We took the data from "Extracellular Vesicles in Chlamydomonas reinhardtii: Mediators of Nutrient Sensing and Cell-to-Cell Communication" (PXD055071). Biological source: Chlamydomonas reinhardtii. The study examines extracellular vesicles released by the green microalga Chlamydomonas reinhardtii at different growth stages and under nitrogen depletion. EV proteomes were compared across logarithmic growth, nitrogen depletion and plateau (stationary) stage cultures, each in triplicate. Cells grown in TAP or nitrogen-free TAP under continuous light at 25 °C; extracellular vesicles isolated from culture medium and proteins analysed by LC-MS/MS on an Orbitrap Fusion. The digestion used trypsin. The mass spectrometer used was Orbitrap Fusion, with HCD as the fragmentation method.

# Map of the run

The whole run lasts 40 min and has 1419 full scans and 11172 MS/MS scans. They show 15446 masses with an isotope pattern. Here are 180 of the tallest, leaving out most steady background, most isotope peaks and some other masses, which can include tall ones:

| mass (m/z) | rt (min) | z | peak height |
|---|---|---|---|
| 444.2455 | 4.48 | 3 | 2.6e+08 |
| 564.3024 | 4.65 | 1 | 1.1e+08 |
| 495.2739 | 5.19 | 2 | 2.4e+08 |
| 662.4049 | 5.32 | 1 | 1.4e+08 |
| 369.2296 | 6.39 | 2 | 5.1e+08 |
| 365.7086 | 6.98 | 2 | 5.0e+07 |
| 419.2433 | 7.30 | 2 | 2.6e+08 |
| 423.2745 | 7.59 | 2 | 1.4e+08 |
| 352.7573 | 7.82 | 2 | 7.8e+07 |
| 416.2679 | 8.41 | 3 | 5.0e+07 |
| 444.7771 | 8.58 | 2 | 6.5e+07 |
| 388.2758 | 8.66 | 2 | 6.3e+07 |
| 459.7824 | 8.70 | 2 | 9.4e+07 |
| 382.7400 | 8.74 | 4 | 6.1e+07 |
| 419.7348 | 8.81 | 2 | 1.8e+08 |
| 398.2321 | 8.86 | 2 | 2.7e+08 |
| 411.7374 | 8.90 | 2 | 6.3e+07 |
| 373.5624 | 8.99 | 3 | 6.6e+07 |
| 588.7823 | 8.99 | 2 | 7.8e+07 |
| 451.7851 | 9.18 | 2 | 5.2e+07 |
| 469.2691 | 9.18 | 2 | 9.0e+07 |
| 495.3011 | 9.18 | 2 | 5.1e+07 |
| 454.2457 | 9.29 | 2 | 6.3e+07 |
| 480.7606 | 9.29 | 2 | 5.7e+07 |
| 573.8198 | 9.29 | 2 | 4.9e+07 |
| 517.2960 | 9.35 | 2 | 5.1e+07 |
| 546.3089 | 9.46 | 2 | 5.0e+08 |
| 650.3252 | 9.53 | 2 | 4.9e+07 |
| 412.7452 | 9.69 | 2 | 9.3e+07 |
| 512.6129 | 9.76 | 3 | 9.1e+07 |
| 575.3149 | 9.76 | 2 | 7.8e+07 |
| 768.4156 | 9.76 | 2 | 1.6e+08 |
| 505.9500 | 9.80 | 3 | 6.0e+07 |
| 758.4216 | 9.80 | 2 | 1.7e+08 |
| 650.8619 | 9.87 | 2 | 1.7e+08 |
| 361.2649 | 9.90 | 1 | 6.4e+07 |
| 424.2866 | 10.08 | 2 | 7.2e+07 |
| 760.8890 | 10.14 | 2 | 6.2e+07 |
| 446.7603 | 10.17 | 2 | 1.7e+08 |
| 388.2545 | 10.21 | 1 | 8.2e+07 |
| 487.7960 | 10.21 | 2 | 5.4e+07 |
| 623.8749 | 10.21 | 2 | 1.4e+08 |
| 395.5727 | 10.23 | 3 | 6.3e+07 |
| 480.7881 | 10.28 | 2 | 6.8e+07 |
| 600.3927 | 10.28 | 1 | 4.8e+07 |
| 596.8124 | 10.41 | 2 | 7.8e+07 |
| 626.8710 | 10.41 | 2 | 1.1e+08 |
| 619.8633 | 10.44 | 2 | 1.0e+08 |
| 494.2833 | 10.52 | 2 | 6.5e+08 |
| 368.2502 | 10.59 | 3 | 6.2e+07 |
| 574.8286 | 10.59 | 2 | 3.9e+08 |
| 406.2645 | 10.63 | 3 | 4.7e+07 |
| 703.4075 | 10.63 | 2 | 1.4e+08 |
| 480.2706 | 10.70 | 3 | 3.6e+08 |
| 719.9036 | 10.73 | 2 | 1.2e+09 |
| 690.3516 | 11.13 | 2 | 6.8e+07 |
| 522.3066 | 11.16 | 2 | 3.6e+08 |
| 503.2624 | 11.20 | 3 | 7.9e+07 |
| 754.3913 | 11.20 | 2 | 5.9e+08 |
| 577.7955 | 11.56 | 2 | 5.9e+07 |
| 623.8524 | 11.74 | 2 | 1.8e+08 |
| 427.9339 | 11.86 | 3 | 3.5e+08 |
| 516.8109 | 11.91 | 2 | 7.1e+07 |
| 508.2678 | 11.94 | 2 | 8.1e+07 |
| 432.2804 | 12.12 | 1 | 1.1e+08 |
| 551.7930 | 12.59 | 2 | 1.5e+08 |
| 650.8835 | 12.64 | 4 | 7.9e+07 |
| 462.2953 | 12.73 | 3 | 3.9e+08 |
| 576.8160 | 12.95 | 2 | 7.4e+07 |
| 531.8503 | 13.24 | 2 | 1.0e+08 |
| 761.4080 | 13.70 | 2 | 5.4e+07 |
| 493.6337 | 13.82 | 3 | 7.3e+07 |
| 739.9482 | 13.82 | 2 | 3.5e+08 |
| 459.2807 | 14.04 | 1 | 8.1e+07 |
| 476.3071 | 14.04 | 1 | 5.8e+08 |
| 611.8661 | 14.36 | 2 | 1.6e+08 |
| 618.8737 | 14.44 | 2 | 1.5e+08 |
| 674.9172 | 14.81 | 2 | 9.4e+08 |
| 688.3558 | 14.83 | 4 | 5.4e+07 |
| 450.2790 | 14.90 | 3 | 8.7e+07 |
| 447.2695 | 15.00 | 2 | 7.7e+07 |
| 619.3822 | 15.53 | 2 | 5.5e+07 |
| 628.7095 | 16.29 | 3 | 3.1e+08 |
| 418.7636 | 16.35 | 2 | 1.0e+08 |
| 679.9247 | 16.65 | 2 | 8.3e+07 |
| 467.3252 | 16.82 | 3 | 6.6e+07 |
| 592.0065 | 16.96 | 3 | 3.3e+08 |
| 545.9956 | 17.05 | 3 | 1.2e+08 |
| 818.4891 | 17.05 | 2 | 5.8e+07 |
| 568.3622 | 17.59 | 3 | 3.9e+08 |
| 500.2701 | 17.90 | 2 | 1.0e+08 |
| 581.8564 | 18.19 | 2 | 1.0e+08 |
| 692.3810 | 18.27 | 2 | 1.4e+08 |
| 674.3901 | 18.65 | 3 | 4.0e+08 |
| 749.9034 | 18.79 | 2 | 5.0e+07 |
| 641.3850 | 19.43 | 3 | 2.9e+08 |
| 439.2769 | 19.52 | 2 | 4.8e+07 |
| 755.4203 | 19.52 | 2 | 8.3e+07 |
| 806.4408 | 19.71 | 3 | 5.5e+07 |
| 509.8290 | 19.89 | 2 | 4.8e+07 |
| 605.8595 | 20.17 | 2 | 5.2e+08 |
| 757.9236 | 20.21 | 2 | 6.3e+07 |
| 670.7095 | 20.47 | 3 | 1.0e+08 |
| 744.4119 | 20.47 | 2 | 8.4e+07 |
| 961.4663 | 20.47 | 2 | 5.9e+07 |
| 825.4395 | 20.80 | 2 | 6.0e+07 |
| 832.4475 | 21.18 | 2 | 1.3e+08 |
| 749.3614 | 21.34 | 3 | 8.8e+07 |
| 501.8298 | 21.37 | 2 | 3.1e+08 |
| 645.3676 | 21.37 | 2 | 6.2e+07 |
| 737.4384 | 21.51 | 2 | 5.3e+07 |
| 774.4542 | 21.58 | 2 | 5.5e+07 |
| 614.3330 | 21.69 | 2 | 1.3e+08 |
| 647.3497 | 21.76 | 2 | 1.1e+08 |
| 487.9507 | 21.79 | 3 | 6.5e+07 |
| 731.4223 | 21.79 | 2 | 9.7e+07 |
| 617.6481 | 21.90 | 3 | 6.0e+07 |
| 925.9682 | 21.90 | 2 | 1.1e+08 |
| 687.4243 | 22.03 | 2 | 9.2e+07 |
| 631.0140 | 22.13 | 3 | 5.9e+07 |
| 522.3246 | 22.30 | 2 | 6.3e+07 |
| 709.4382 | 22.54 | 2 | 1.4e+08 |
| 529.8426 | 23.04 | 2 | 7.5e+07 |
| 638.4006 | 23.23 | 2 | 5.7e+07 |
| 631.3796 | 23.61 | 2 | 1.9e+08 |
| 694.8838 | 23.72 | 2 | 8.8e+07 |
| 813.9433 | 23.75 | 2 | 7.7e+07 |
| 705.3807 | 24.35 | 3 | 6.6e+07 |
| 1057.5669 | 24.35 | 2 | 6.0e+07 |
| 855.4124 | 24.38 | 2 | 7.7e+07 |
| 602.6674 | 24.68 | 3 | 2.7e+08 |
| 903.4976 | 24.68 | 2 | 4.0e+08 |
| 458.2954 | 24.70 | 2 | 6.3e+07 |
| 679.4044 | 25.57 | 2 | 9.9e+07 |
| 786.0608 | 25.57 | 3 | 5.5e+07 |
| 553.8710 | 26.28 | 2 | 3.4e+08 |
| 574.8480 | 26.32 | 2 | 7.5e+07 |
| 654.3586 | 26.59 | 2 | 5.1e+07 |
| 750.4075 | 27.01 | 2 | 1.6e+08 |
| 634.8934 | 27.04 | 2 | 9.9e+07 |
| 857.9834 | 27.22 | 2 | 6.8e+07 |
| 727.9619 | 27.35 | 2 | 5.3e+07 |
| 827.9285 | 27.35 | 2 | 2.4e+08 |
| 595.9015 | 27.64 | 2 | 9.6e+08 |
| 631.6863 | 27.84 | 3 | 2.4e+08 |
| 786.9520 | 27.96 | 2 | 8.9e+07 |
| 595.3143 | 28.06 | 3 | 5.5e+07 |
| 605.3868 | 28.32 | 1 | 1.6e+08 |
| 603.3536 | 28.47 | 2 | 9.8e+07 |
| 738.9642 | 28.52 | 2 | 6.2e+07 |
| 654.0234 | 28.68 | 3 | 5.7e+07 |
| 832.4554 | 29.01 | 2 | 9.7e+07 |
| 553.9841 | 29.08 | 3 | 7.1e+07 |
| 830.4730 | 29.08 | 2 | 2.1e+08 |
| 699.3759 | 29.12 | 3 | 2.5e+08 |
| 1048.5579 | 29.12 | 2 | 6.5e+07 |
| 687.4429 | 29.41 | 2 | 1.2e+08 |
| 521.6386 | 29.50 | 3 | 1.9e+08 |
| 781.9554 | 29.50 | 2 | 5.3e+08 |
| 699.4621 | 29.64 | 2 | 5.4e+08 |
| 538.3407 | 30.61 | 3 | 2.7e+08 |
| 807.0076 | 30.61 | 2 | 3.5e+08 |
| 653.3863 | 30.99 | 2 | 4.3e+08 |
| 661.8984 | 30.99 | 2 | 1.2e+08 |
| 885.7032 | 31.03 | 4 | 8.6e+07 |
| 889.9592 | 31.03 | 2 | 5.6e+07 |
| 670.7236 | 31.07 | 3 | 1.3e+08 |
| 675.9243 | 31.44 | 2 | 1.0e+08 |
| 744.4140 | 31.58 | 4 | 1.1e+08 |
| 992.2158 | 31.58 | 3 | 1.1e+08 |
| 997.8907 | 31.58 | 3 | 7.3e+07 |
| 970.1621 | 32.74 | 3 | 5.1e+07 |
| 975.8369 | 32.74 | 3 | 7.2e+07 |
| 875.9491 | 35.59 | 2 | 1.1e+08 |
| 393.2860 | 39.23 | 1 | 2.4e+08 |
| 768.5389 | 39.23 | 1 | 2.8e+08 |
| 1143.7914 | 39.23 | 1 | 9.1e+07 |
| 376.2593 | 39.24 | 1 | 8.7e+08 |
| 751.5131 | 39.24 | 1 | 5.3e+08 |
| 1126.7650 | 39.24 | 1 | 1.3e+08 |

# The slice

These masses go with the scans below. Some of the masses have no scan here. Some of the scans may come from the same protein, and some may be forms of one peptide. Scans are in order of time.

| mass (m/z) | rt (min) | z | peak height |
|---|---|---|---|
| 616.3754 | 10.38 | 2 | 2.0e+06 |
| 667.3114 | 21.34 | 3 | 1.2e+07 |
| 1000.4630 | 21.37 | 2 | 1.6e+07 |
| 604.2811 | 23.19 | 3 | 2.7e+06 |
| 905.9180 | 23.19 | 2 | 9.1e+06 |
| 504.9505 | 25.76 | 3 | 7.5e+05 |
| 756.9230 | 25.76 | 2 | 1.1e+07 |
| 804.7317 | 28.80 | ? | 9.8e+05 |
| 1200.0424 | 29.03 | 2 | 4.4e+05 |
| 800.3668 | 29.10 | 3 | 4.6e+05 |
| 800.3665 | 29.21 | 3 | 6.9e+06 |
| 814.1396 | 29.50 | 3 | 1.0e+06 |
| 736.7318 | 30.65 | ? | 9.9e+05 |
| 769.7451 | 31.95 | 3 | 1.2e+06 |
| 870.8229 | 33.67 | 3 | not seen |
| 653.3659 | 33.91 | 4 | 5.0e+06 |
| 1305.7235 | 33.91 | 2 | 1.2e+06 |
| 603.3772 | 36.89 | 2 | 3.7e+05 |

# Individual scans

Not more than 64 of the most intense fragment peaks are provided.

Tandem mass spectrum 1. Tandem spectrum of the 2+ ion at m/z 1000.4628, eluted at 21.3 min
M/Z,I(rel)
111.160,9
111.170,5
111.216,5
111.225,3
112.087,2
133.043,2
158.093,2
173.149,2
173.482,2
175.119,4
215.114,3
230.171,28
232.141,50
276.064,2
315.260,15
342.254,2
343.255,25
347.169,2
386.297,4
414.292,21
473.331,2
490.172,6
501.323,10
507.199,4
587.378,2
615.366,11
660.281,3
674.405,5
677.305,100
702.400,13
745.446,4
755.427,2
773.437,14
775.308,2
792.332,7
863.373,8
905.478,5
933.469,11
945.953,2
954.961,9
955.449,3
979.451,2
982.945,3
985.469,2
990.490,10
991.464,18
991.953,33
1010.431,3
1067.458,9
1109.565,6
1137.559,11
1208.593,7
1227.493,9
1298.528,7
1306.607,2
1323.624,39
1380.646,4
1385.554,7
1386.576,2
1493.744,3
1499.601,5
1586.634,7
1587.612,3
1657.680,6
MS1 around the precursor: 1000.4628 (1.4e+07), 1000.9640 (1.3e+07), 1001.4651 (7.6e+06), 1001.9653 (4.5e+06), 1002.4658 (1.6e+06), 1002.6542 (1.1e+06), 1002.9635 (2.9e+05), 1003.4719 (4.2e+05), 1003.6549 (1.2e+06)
Fragment assignments:
y_6: 677.305
y_2: 232.141
b_11: 1323.624
precursor-NH3++: 991.953
tag ion: 230.171
b_1: 343.255
b_2: 414.292
precursor-H2O++: 991.464
a_1: 315.260
b_6: 773.437
b_5: 702.400
b_7: 933.469
b_4: 615.366
b_9: 1137.559
b_8: 990.490
b_3: 501.323
y_11: 1227.493
y_10: 1067.458
y_8: 863.373
b_10: 1208.593
y_12: 1298.528
y_7: 792.332
y_13: 1385.554
y_15: 1586.634
a_9: 1109.565
y_4-NH3: 490.172
y_16: 1657.680
y_14: 1499.601
a_5: 674.405
a_7: 905.478
b_12: 1380.646
y_1: 175.119
y_4: 507.199
a_6: 745.446
a_2: 386.297
y_9: 1010.431
y_6-NH3: 660.281
y_2-NH3: 215.114
b_11-NH3: 1306.607
y_7-NH3: 775.308
C(cam)D internal: 276.064
y_1-NH3: 158.093
y_3: 347.169
a_3: 473.331
C(cam) immonium: 133.043
b_6-H2O: 755.427
R-NH3 immonium: 112.087
Sequences that fit:
1. (tmt)-LASNSAC(cam)GFADGLC(cam)DGR | very strong
Protein: Pherophorin domain-containing protein (CHLRE_04g221450v5, A0A2K3DUA6)

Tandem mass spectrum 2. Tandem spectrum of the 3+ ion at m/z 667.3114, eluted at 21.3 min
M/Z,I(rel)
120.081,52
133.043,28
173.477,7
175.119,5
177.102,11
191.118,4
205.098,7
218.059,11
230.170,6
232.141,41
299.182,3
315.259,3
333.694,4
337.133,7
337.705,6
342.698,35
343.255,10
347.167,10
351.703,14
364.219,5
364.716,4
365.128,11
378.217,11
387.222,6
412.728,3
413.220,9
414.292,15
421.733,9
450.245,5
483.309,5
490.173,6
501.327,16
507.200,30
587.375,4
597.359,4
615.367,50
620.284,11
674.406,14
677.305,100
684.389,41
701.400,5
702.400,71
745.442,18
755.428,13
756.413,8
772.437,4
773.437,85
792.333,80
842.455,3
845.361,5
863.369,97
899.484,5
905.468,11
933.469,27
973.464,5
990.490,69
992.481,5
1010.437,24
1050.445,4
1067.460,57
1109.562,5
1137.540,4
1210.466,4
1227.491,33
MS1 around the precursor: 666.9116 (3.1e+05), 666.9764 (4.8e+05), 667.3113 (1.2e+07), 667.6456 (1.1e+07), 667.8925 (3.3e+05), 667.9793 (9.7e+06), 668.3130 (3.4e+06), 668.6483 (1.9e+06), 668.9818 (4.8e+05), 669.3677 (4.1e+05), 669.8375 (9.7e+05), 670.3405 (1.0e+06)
The same neutral mass as scan 1, in a different charge state and at about the same time. Shared peaks include scan 1's y_3, y_4, y_6, y_7, y_8, y_9, y_10 and y_11.
Fragment assignments:
y_6: 677.305
y_8: 863.369
b_6: 773.437
y_7: 792.333
b_5: 702.400
b_8: 990.490
y_10: 1067.460
F immonium: 120.081
b_4: 615.367
b_5-H2O: 684.389
y_2: 232.141
y_11: 1227.491
y_4: 507.200
C(cam) immonium: 133.043
b_7: 933.469
y_9: 1010.437
a_6: 745.442
b_3: 501.327
b_2: 414.292
a_5: 674.406
b_6-H2O: 755.428
y_5: 620.284
a_7: 905.468
C(cam)G internal: 218.059
C(cam)GF internal: 365.128
GF-CO internal: 177.102
b_1: 343.255
y_3: 347.167
b_6-NH3: 756.413
GF internal: 205.098
tag ion: 230.170
y_4-NH3: 490.173
b_3-H2O: 483.309
y_8-H2O: 845.361
b_8-NH3: 973.464
y_1: 175.119
y_11-NH3: 1210.466
b_4-H2O: 597.359
a_4: 587.375
a_1: 315.259
Sequences that fit:
1. (tmt)-LASNSAC(cam)GFADGLC(cam)DGR | very strong
Protein: Pherophorin domain-containing protein (CHLRE_04g221450v5, A0A2K3DUA6)

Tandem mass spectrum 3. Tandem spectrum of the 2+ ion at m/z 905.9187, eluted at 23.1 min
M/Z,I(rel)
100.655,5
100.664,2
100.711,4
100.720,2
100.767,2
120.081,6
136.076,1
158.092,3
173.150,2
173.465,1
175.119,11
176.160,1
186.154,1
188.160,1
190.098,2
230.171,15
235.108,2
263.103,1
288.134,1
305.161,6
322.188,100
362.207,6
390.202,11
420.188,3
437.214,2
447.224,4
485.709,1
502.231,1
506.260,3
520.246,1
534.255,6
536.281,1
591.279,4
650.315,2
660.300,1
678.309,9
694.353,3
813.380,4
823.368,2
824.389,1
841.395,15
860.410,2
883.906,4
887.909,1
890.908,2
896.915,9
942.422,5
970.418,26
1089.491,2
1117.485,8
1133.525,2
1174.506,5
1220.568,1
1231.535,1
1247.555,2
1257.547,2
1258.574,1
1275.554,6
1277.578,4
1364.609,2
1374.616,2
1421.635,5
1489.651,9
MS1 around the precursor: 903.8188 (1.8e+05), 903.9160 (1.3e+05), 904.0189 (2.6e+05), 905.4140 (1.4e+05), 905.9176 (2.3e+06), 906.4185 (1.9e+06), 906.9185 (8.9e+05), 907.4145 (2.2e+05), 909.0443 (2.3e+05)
Fragment assignments:
y_2: 322.188
b_7: 970.418
tag ion: 230.171
y_1: 175.119
b_1: 390.202
b_5: 678.309
precursor-H2O++: 896.915
b_12: 1489.651
b_8: 1117.485
y_2-NH3: 305.161
a_1: 362.207
b_10: 1275.554
F immonium: 120.081
b_3: 534.255
y_13: 1421.635
a_7: 942.422
b_9: 1174.506
b_4: 591.279
y_11: 1277.578
b_2: 447.224
y_6: 694.353
y_1-NH3: 158.092
y_3-NH3: 420.188
a_3: 506.260
y_9: 1133.525
a_5: 650.315
y_3: 437.214
b_10-H2O: 1257.547
a_10: 1247.555
y_12: 1364.609
a_8: 1089.491
b_11: 1374.616
DF-CO internal: 235.108
b_6-H2O: 823.368
b_5-H2O: 660.300
Y immonium: 136.076
DF internal: 263.103
y_10: 1220.568
y_7-NH3: 824.389
y_4: 536.281
Sequences that fit:
1. (tmt)-C(cam)GSGSYEFGTVDFR | very strong
Protein: Pherophorin domain-containing protein (CHLRE_04g221450v5, A0A2K3DUA6)

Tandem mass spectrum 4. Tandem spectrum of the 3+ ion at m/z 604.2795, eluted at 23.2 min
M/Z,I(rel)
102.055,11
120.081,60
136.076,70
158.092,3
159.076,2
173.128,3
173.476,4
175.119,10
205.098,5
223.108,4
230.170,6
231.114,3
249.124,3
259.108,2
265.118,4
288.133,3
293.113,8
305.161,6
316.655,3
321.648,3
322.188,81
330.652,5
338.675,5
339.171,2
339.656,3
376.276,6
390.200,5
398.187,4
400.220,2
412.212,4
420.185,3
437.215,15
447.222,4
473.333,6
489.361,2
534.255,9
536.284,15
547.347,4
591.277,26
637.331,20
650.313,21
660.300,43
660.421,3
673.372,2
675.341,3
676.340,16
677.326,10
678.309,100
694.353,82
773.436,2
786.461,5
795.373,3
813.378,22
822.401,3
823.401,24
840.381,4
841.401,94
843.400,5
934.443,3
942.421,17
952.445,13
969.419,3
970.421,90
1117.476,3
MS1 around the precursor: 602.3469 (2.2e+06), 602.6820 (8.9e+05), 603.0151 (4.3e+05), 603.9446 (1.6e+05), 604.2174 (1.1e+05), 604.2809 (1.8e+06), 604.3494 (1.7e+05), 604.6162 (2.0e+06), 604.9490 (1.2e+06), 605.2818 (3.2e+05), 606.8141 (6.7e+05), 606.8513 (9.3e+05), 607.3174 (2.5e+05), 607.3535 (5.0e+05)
Same neutral mass as scan 3, at another charge and at about the same time. Recurring here: scan 3's b_5, b_7, b_8, y_1, y_2, y_3, y_4 and y_6.
Fragment assignments:
b_5: 678.309
b_7: 970.421
y_6: 694.353
y_2: 322.188
Y immonium: 136.076
F immonium: 120.081
b_5-H2O: 660.300
b_4: 591.277
a_5: 650.313
y_5: 637.331
a_7: 942.421
y_6-H2O: 676.340
y_3: 437.215
y_4: 536.284
y_8-H2O: 952.445
E immonium: 102.055
y_6-NH3: 677.326
y_1: 175.119
b_3: 534.255
YE internal: 293.113
tag ion: 230.170
y_2-NH3: 305.161
y_6-H2O++: 338.675
b_1: 390.200
FG internal: 205.098
b_2: 447.222
y_7-H2O++: 412.212
YE-CO internal: 265.118
y_3-NH3: 420.185
b_8: 1117.476
y_1-NH3: 158.092
GT internal: 159.076
Sequences that fit:
1. (tmt)-C(cam)GSGSYEFGTVDFR | very strong
Protein: Pherophorin domain-containing protein (CHLRE_04g221450v5, A0A2K3DUA6)

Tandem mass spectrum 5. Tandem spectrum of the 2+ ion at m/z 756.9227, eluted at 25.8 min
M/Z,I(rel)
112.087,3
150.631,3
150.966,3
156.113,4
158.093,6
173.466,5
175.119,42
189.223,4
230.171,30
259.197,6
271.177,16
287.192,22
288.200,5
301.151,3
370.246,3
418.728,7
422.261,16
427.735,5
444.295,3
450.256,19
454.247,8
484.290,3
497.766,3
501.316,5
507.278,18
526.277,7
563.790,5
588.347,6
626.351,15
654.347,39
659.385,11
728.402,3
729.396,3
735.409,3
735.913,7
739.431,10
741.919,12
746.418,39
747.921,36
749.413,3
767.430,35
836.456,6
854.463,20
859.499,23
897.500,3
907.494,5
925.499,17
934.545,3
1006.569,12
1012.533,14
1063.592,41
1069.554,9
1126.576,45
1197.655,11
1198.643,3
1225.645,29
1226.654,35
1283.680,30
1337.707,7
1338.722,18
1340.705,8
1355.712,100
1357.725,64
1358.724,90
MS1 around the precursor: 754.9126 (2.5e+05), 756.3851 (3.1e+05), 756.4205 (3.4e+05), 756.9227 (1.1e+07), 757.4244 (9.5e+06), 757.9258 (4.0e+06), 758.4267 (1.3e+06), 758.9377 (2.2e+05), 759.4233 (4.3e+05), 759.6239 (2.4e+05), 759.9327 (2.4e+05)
Fragment assignments:
b_10: 1126.576
y_1: 175.119
y_11: 1063.592
b_4: 654.347
y_8: 746.418
precursor-H2O++: 747.921
b_5: 767.430
y_12: 1226.654
tag ion: 230.171
b_11: 1225.645
y_9: 859.499
b_1: 287.192
b_6: 854.463
b_2: 450.256
b_3: 507.278
b_12: 1338.722
b_7: 925.499
y_2-NH3: 271.177
a_2: 422.261
a_4: 626.351
b_8: 1012.533
y_10: 1006.569
y_7: 659.385
a_11: 1197.655
a_5: 739.431
b_9: 1069.554
y_6: 588.347
b_6-H2O: 836.456
y_1-NH3: 158.093
a_1: 259.197
y_5: 501.316
y_2: 288.200
b_7-H2O: 907.494
y_3-NH3: 370.246
y_8-H2O: 728.402
y_5-NH3: 484.290
y_4: 444.295
y_8-NH3: 729.396
R-NH3 immonium: 112.087
SGGV internal: 301.151
b_5-H2O: 749.413
a_7: 897.500
Sequences that fit:
1. (tmt)-GYGFISASGGVLR | very strong
Protein: Pherophorin domain-containing protein (CHLRE_04g221450v5, A0A2K3DUA6)

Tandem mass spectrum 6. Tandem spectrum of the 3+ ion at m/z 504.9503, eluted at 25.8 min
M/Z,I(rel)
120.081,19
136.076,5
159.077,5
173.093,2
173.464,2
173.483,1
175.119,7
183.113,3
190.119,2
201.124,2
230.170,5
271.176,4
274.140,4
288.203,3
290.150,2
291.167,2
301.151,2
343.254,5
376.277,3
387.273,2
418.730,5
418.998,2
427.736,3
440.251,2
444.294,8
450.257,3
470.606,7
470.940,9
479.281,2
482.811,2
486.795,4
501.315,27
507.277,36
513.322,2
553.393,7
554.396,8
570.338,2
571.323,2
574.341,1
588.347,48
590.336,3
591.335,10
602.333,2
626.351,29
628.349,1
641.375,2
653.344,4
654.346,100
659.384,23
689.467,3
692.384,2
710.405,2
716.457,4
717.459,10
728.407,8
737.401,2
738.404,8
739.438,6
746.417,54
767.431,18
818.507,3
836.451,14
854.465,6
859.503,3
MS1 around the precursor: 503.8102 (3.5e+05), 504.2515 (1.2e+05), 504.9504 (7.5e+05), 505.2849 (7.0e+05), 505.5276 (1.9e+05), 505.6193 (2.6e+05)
The same neutral mass as scan 5, in a different charge state and at about the same time. The peaks in common include that scan's y_1, y_2, y_4, y_5, y_6, y_7, y_8 and y_9.
Fragment assignments:
b_4: 654.346
y_8: 746.417
y_6: 588.347
b_3: 507.277
a_4: 626.351
y_5: 501.315
y_7: 659.384
F immonium: 120.081
b_5: 767.431
b_6-H2O: 836.451
y_4: 444.294
y_8-H2O: 728.407
y_1: 175.119
b_6: 854.465
a_5: 739.438
tag ion: 230.170
Y immonium: 136.076
SA internal: 159.077
y_2-NH3: 271.176
b_2: 450.257
y_9: 859.503
IS-H2O internal: 183.113
y_2: 288.203
y_7-H2O: 641.375
y_6-H2O: 570.338
SGGV internal: 301.151
y_3: 387.273
y_6-NH3: 571.323
IS internal: 201.124
a_3: 479.281
Sequences that fit:
1. (tmt)-GYGFISASGGVLR | very strong
Protein: Pherophorin domain-containing protein (CHLRE_04g221450v5, A0A2K3DUA6)

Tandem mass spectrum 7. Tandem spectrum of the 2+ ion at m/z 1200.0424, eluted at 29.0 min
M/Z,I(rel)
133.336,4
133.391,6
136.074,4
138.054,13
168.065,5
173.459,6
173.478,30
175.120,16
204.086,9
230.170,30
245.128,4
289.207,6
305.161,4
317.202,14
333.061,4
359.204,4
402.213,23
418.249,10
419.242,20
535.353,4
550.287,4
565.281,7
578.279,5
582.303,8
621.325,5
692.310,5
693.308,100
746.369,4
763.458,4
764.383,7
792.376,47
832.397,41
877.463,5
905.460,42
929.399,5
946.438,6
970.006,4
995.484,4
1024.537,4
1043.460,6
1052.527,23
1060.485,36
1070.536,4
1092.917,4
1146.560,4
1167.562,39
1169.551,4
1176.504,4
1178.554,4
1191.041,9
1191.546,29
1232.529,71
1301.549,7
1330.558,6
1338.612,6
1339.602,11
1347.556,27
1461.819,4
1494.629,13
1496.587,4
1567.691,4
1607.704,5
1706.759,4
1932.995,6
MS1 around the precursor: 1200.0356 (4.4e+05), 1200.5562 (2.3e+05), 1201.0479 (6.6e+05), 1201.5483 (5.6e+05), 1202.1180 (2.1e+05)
Fragment assignments:
b_4: 693.308
y_10: 1232.529
b_5: 792.376
b_6: 905.460
y_6: 832.397
b_8: 1167.562
y_8: 1060.485
tag ion: 230.170
y_11: 1347.556
y_3-NH3: 402.213
b_7: 1052.527
y_3: 419.242
y_1: 175.120
b_1: 317.202
y_12: 1494.629
b_10: 1339.602
b_2: 418.249
precursor-H2O++: 1191.041
y_4: 582.303
a_5: 764.383
y_4-NH3: 565.281
a_1: 289.207
y_8-NH3: 1043.460
y_7: 946.438
y_13: 1607.704
b_3: 578.279
a_6: 877.463
PF internal: 245.128
b_12: 1567.691
a_7: 1024.537
y_2-NH3: 305.161
a_3: 550.287
Y immonium: 136.074
Sequences that fit:
1. (tmt)-STC(cam)DVLFN(deam)GDNNSYYPFR | very strong
Protein: Pherophorin domain-containing protein (CHLRE_04g221450v5, A0A2K3DUA6)

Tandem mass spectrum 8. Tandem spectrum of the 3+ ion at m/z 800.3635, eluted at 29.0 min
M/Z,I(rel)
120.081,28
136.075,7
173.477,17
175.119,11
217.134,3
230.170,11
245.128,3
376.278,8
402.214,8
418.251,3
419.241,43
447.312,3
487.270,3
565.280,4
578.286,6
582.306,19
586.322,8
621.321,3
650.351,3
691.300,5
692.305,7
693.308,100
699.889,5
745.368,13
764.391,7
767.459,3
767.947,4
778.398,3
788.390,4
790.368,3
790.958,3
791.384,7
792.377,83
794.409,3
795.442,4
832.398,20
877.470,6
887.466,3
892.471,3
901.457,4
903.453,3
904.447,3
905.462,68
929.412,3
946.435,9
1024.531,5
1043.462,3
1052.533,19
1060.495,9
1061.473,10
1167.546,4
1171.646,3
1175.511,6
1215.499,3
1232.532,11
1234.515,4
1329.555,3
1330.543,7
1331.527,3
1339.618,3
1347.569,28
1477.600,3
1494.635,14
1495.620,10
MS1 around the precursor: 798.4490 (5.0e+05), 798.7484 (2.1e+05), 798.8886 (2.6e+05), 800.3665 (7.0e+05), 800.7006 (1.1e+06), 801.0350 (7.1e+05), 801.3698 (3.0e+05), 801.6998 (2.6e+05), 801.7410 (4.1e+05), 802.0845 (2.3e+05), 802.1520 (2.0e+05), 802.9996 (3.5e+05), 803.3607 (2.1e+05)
Same neutral mass as scan 7, at another charge and at about the same time. Shared peaks include that scan's y_3, y_4, y_6, y_7, y_8, y_10, y_11 and y_12.
Fragment assignments:
b_4: 693.308
b_5: 792.377
b_6: 905.462
y_3: 419.241
y_11: 1347.569
F immonium: 120.081
y_6: 832.398
b_7: 1052.533
y_4: 582.306
y_12: 1494.635
y_5: 745.368
y_10: 1232.532
y_1: 175.119
tag ion: 230.170
y_7: 946.435
y_8: 1060.495
y_3-NH3: 402.214
y_11-NH3: 1330.543
Y immonium: 136.075
y_9: 1175.511
b_3: 578.286
a_6: 877.470
a_7: 1024.531
b_8: 1167.546
y_4-NH3: 565.280
b_2: 418.251
y_12-NH3: 1477.600
y_7-NH3: 929.412
y_8-NH3: 1043.462
PF-CO internal: 217.134
b_10: 1339.618
b_6-H2O: 887.466
y_10-NH3: 1215.499
PF internal: 245.128
y_11-H2O: 1329.555
Sequences that fit:
1. (tmt)-STC(cam)DVLFN(deam)GDNNSYYPFR | very strong
Protein: Pherophorin domain-containing protein (CHLRE_04g221450v5, A0A2K3DUA6)

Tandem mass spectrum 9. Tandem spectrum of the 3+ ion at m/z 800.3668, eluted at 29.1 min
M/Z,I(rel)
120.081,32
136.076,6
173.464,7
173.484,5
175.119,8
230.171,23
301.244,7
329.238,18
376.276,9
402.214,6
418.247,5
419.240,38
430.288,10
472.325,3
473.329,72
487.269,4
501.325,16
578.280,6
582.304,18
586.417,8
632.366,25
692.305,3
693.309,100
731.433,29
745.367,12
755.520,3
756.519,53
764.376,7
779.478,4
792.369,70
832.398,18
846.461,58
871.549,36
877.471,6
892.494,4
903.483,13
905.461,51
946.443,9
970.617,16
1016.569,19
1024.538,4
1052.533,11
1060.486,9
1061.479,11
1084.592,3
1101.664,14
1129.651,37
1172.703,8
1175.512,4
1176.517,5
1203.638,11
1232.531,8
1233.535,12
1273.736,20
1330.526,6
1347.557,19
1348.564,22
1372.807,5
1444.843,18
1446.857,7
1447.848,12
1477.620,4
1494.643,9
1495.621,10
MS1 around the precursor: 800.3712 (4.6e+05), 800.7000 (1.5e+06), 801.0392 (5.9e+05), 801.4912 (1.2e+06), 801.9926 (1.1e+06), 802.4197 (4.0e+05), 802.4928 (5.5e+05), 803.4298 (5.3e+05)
The same neutral mass as scan 7, in a different charge state and at about the same time. Shared peaks include that scan's y_1, y_3, y_4, y_6, y_7, y_8, y_10 and y_11.
Fragment assignments:
b_4: 693.309
b_5: 792.369
b_6: 905.461
y_3: 419.240
F immonium: 120.081
tag ion: 230.171
y_11 13C: 1348.564
y_11: 1347.557
y_4: 582.304
y_6: 832.398
y_5: 745.367
b_7: 1052.533
y_8: 1060.486
y_7: 946.443
y_10: 1232.531
y_1: 175.119
a_5: 764.376
y_3-NH3: 402.214
y_11-NH3: 1330.526
Y immonium: 136.076
a_6: 877.471
b_3: 578.280
y_9 13C: 1176.517
b_2: 418.247
a_7: 1024.538
y_9: 1175.512
Sequences that fit:
1. (tmt)-STC(cam)DVLFN(deam)GDNNSYYPFR | strong
Protein: Pherophorin domain-containing protein (CHLRE_04g221450v5, A0A2K3DUA6)

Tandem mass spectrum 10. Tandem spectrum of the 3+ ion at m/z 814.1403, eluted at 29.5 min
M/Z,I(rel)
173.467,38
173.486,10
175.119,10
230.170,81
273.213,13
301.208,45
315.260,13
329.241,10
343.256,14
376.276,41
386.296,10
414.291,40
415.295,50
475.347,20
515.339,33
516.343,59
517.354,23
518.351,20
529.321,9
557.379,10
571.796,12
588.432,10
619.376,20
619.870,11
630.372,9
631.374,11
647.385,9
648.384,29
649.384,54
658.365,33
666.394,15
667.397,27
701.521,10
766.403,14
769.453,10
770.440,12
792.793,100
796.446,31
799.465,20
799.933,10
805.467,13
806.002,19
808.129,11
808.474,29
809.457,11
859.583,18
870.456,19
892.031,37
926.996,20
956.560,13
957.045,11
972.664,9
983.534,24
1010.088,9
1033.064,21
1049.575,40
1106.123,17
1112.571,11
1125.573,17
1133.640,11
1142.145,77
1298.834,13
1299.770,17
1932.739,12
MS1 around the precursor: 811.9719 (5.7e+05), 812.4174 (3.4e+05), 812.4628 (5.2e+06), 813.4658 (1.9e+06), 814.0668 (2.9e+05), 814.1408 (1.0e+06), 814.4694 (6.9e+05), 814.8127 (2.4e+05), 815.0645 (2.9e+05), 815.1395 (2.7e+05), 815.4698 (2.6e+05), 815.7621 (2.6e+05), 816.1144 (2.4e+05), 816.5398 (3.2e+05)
Fragment assignments:
tag ion: 230.170
y_1: 376.276
y_17++: 1049.575
y_14++: 892.031
b_4: 658.365
precursor-NH3+++: 808.474
b_16++: 983.534
b_17++: 1033.064
b_15++: 926.996
y_2: 475.347
b_14++: 870.456
y_6: 859.583
b_8-NH3: 1125.573
b_1: 343.256
a_1: 315.260
y_10: 1298.834
y_15++: 956.560
b_8++: 571.796
precursor-H2O+++: 808.129
y_3: 588.432
y_4: 701.521
a_4: 630.372
y_7: 972.664
b_3: 529.321
Sequences that fit:
1. (tmt)-LGEEPC(cam)ARPTQISALLVK(tmt) | very strong
Protein: Pherophorin domain-containing protein (CHLRE_04g221450v5, A0A2K3DUA6)

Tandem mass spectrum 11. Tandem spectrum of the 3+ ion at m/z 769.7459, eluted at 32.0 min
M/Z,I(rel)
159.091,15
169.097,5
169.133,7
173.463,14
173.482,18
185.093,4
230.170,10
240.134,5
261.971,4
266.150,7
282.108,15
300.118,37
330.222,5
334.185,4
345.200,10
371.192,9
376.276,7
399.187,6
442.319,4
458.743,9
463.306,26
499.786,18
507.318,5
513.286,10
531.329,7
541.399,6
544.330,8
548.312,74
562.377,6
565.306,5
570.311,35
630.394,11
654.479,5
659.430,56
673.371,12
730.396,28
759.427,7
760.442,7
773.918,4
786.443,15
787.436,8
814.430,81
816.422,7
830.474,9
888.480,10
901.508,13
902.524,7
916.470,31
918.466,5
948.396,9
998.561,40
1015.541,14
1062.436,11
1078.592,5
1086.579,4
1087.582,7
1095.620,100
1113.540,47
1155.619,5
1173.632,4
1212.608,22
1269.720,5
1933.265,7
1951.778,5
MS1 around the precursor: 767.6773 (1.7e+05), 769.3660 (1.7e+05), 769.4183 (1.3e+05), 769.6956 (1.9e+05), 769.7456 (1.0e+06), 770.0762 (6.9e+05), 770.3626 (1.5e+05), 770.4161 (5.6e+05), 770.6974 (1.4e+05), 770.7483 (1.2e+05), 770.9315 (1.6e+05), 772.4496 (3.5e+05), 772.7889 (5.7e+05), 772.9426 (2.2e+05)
Fragment assignments:
y_11: 1095.620
b_6: 814.430
y_11++: 548.312
b_9: 1113.540
y_10: 998.561
PSD internal: 300.118
b_4: 570.311
b_10: 1212.608
y_10++: 499.786
PSD-H2O internal: 282.108
y_9: 901.508
y_6: 630.394
b_3: 513.286
b_1: 345.200
tag ion: 230.170
y_8: 830.474
AAEV internal: 371.192
y_5: 531.329
y_7: 759.427
PPA internal: 266.150
PSDV internal: 399.187
y_11-NH3: 1078.592
PAA internal: 240.134
PA internal: 169.097
PS internal: 185.093
Sequences that fit:
1. (tmt)-DPAGPFPSDVPPAAEVIGSVR | very strong
Protein: Pherophorin domain-containing protein (CHLRE_04g221450v5, A0A2K3DUA6)

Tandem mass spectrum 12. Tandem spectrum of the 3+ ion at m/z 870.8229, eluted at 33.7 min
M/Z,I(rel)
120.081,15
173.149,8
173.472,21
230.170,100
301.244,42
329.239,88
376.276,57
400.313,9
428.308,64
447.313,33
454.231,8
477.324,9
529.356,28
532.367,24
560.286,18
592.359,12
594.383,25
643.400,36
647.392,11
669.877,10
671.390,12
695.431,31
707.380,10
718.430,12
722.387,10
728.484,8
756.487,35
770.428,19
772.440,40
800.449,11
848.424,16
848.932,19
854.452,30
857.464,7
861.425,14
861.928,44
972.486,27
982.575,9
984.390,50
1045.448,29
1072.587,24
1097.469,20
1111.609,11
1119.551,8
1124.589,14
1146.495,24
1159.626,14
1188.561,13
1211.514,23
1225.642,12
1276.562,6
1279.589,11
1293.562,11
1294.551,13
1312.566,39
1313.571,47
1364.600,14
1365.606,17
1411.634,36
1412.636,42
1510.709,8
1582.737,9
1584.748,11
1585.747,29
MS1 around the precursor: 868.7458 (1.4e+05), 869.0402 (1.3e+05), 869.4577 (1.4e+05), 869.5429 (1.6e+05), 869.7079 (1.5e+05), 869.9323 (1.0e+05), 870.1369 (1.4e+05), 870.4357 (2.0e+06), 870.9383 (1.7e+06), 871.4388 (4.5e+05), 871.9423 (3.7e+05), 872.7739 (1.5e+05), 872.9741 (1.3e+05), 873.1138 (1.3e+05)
Fragment assignments:
tag ion: 230.170
y_1: 376.276
b_5: 772.440
a_4: 643.400
y_9: 1072.587
y_3: 532.367
y_10: 1159.626
y_5: 718.430
b_4: 671.390
y_4: 647.392
b_8: 1111.609
b_7: 982.575
Sequences that fit:
1. (tmt)-LQAETPLENILSPADAADGVK(tmt) | strong
Protein: Pherophorin domain-containing protein (CHLRE_04g221450v5, A0A2K3DUA6)

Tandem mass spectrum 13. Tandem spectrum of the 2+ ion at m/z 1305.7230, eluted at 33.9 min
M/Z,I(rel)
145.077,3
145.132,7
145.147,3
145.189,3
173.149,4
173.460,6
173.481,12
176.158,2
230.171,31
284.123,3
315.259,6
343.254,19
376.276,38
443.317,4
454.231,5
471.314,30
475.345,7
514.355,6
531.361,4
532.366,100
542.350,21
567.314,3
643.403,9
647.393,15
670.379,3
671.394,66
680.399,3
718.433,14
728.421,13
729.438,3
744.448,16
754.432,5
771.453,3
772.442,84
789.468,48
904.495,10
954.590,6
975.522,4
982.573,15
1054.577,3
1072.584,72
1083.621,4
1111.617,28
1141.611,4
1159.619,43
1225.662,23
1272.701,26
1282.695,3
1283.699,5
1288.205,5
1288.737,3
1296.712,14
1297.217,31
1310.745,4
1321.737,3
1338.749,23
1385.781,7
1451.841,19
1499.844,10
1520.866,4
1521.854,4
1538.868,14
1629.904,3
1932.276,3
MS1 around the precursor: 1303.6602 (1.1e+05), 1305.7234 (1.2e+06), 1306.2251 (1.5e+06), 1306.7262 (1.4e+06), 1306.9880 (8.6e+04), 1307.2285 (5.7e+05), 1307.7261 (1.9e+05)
Same neutral mass as scan 12, at another charge and at about the same time. Shared peaks include that scan's b_7, b_8, y_1, y_3, y_4, y_5, y_9 and y_10.
Fragment assignments:
y_3: 532.366
b_5: 772.442
y_9: 1072.584
b_4: 671.394
y_6: 789.468
y_10: 1159.619
y_1: 376.276
tag ion: 230.171
precursor-NH3++: 1297.217
b_2: 471.314
b_8: 1111.617
y_11: 1272.701
b_10: 1338.749
b_9: 1225.662
b_3: 542.350
b_1: 343.254
b_11: 1451.841
a_5: 744.448
b_7: 982.573
y_4: 647.393
b_12: 1538.868
precursor-H2O++: 1296.712
y_5: 718.433
y_7: 904.495
a_4: 643.403
y_12: 1385.781
y_2: 475.345
a_1: 315.259
a_3: 514.355
a_7: 954.590
PLEN internal: 454.231
b_5-H2O: 754.432
b_12-H2O: 1520.866
a_2: 443.317
y_10-H2O: 1141.611
a_10: 1310.745
a_8: 1083.621
y_6-H2O: 771.453
PLENIL internal: 680.399
PLENI internal: 567.314
y_9-H2O: 1054.577
PAD internal: 284.123
Sequences that fit:
1. (tmt)-LQAETPLENILSPADAADGVK(tmt) | very strong
Protein: Pherophorin domain-containing protein (CHLRE_04g221450v5, A0A2K3DUA6)

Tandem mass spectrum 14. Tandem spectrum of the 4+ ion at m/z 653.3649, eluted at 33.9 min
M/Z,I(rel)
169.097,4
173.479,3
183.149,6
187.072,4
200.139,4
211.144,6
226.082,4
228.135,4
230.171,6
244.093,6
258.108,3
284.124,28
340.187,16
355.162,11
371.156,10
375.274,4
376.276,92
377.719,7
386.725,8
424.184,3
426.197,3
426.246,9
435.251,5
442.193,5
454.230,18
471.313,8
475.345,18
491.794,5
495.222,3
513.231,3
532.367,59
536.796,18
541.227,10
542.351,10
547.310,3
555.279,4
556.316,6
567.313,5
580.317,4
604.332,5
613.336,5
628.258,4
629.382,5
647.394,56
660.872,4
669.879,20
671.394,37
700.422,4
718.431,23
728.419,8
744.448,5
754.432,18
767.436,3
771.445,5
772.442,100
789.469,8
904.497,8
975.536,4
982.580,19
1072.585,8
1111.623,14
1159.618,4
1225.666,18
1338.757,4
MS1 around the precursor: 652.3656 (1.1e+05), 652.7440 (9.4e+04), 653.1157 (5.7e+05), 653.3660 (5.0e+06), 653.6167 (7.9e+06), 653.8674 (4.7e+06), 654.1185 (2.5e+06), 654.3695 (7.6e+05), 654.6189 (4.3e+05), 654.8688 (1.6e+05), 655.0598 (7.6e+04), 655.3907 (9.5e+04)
The same neutral mass as scan 13, in a different charge state and at about the same time. Recurring here: scan 13's y_2, y_3, y_4, y_5, y_6, y_7, y_9 and y_10.
Fragment assignments:
b_5: 772.442
y_1: 376.276
y_3: 532.367
y_4: 647.394
b_4: 671.394
PAD internal: 284.124
y_5: 718.431
b_7: 982.580
PLEN internal: 454.230
b_9: 1225.666
y_2: 475.345
y_9++: 536.796
b_5-H2O: 754.432
PLE internal: 340.187
b_8: 1111.623
PADA internal: 355.162
b_3: 542.351
SPAD internal: 371.156
PADAAD internal: 541.227
y_6-NH3++: 386.725
y_9: 1072.585
b_2: 471.313
y_6: 789.469
y_7: 904.497
PL internal: 211.144
PL-CO internal: 183.149
EN internal: 244.093
tag ion: 230.171
a_5: 744.448
PLENI internal: 567.313
y_4-H2O: 629.382
PA internal: 169.097
NI-CO internal: 200.139
y_10++: 580.317
y_5-H2O: 700.422
y_10: 1159.618
AD internal: 187.072
NI internal: 228.135
y_8: 975.536
EN-H2O internal: 226.082
b_10: 1338.757
ADA internal: 258.108
PADAA internal: 426.197
Sequences that fit:
1. (tmt)-LQAETPLENILSPADAADGVK(tmt) | very strong
Protein: Pherophorin domain-containing protein (CHLRE_04g221450v5, A0A2K3DUA6)

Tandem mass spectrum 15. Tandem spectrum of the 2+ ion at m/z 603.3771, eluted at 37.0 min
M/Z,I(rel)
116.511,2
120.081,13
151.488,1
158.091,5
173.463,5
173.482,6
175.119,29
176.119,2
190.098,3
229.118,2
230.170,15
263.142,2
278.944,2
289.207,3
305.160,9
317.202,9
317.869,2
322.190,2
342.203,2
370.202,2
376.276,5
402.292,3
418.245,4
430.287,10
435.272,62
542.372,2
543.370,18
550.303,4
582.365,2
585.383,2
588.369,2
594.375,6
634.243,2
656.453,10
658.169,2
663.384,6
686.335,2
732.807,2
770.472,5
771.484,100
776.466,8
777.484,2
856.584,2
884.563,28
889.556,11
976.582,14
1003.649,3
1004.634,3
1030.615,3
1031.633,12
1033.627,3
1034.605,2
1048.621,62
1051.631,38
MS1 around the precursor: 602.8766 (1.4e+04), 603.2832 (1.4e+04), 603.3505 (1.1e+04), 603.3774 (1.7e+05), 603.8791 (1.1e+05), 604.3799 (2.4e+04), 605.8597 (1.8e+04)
Fragment assignments:
b_5: 771.484
y_3: 435.272
y_1: 175.119
b_6: 884.563
b_3: 543.370
tag ion: 230.170
F immonium: 120.081
b_7: 1031.633
y_7: 889.556
b_4: 656.453
b_2: 430.287
y_2-NH3: 305.160
b_1: 317.202
y_6: 776.466
precursor-H2O++: 594.375
y_5: 663.384
y_1-NH3: 158.091
y_3-NH3: 418.245
y_4: 550.303
a_2: 402.292
a_1: 289.207
LD internal: 229.118
y_2: 322.190
LLD internal: 342.203
Sequences that fit:
1. (tmt)-SLLLDLFR | very strong
Protein: Ribosome production factor 2 homolog (CHLRE_03g197000v5, A8IWU0)

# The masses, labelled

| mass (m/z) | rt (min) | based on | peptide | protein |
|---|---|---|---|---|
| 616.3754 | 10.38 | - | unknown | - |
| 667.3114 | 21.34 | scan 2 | (tmt)-LASNSAC(cam)GFADGLC(cam)DGR | Pherophorin domain-containing protein (A0A2K3DUA6) |
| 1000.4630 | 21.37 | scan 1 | (tmt)-LASNSAC(cam)GFADGLC(cam)DGR | Pherophorin domain-containing protein (A0A2K3DUA6) |
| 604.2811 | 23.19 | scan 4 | (tmt)-C(cam)GSGSYEFGTVDFR | Pherophorin domain-containing protein (A0A2K3DUA6) |
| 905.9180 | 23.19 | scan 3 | (tmt)-C(cam)GSGSYEFGTVDFR | Pherophorin domain-containing protein (A0A2K3DUA6) |
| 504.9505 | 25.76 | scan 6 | (tmt)-GYGFISASGGVLR | Pherophorin domain-containing protein (A0A2K3DUA6) |
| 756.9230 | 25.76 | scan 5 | (tmt)-GYGFISASGGVLR | Pherophorin domain-containing protein (A0A2K3DUA6) |
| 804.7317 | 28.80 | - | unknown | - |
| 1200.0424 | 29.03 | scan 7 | (tmt)-STC(cam)DVLFN(deam)GDNNSYYPFR | Pherophorin domain-containing protein (A0A2K3DUA6) |
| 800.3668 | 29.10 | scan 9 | (tmt)-STC(cam)DVLFN(deam)GDNNSYYPFR | Pherophorin domain-containing protein (A0A2K3DUA6) |
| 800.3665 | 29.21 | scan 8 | (tmt)-STC(cam)DVLFN(deam)GDNNSYYPFR | Pherophorin domain-containing protein (A0A2K3DUA6) |
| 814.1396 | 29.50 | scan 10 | (tmt)-LGEEPC(cam)ARPTQISALLVK(tmt) | Pherophorin domain-containing protein (A0A2K3DUA6) |
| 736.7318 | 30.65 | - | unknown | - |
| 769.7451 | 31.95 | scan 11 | (tmt)-DPAGPFPSDVPPAAEVIGSVR | Pherophorin domain-containing protein (A0A2K3DUA6) |
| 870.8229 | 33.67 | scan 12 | (tmt)-LQAETPLENILSPADAADGVK(tmt) | Pherophorin domain-containing protein (A0A2K3DUA6) |
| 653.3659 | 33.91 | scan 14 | (tmt)-LQAETPLENILSPADAADGVK(tmt) | Pherophorin domain-containing protein (A0A2K3DUA6) |
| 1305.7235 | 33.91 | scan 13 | (tmt)-LQAETPLENILSPADAADGVK(tmt) | Pherophorin domain-containing protein (A0A2K3DUA6) |
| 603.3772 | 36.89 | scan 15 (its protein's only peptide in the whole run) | (tmt)-SLLLDLFR | Ribosome production factor 2 homolog (A8IWU0) (rests on one peptide) |

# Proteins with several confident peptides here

- Scans 1, 2, 3, 4, 5, 6, 7, 8, 9, 10, 11, 12, 13 and 14: 7 peptides of Pherophorin domain-containing protein (CHLRE_04g221450v5, A0A2K3DUA6). These scans cover residues 70-83, 107-127, 175-195, 216-233, 265-282, 342-354 and 710-726 of its 756 residues.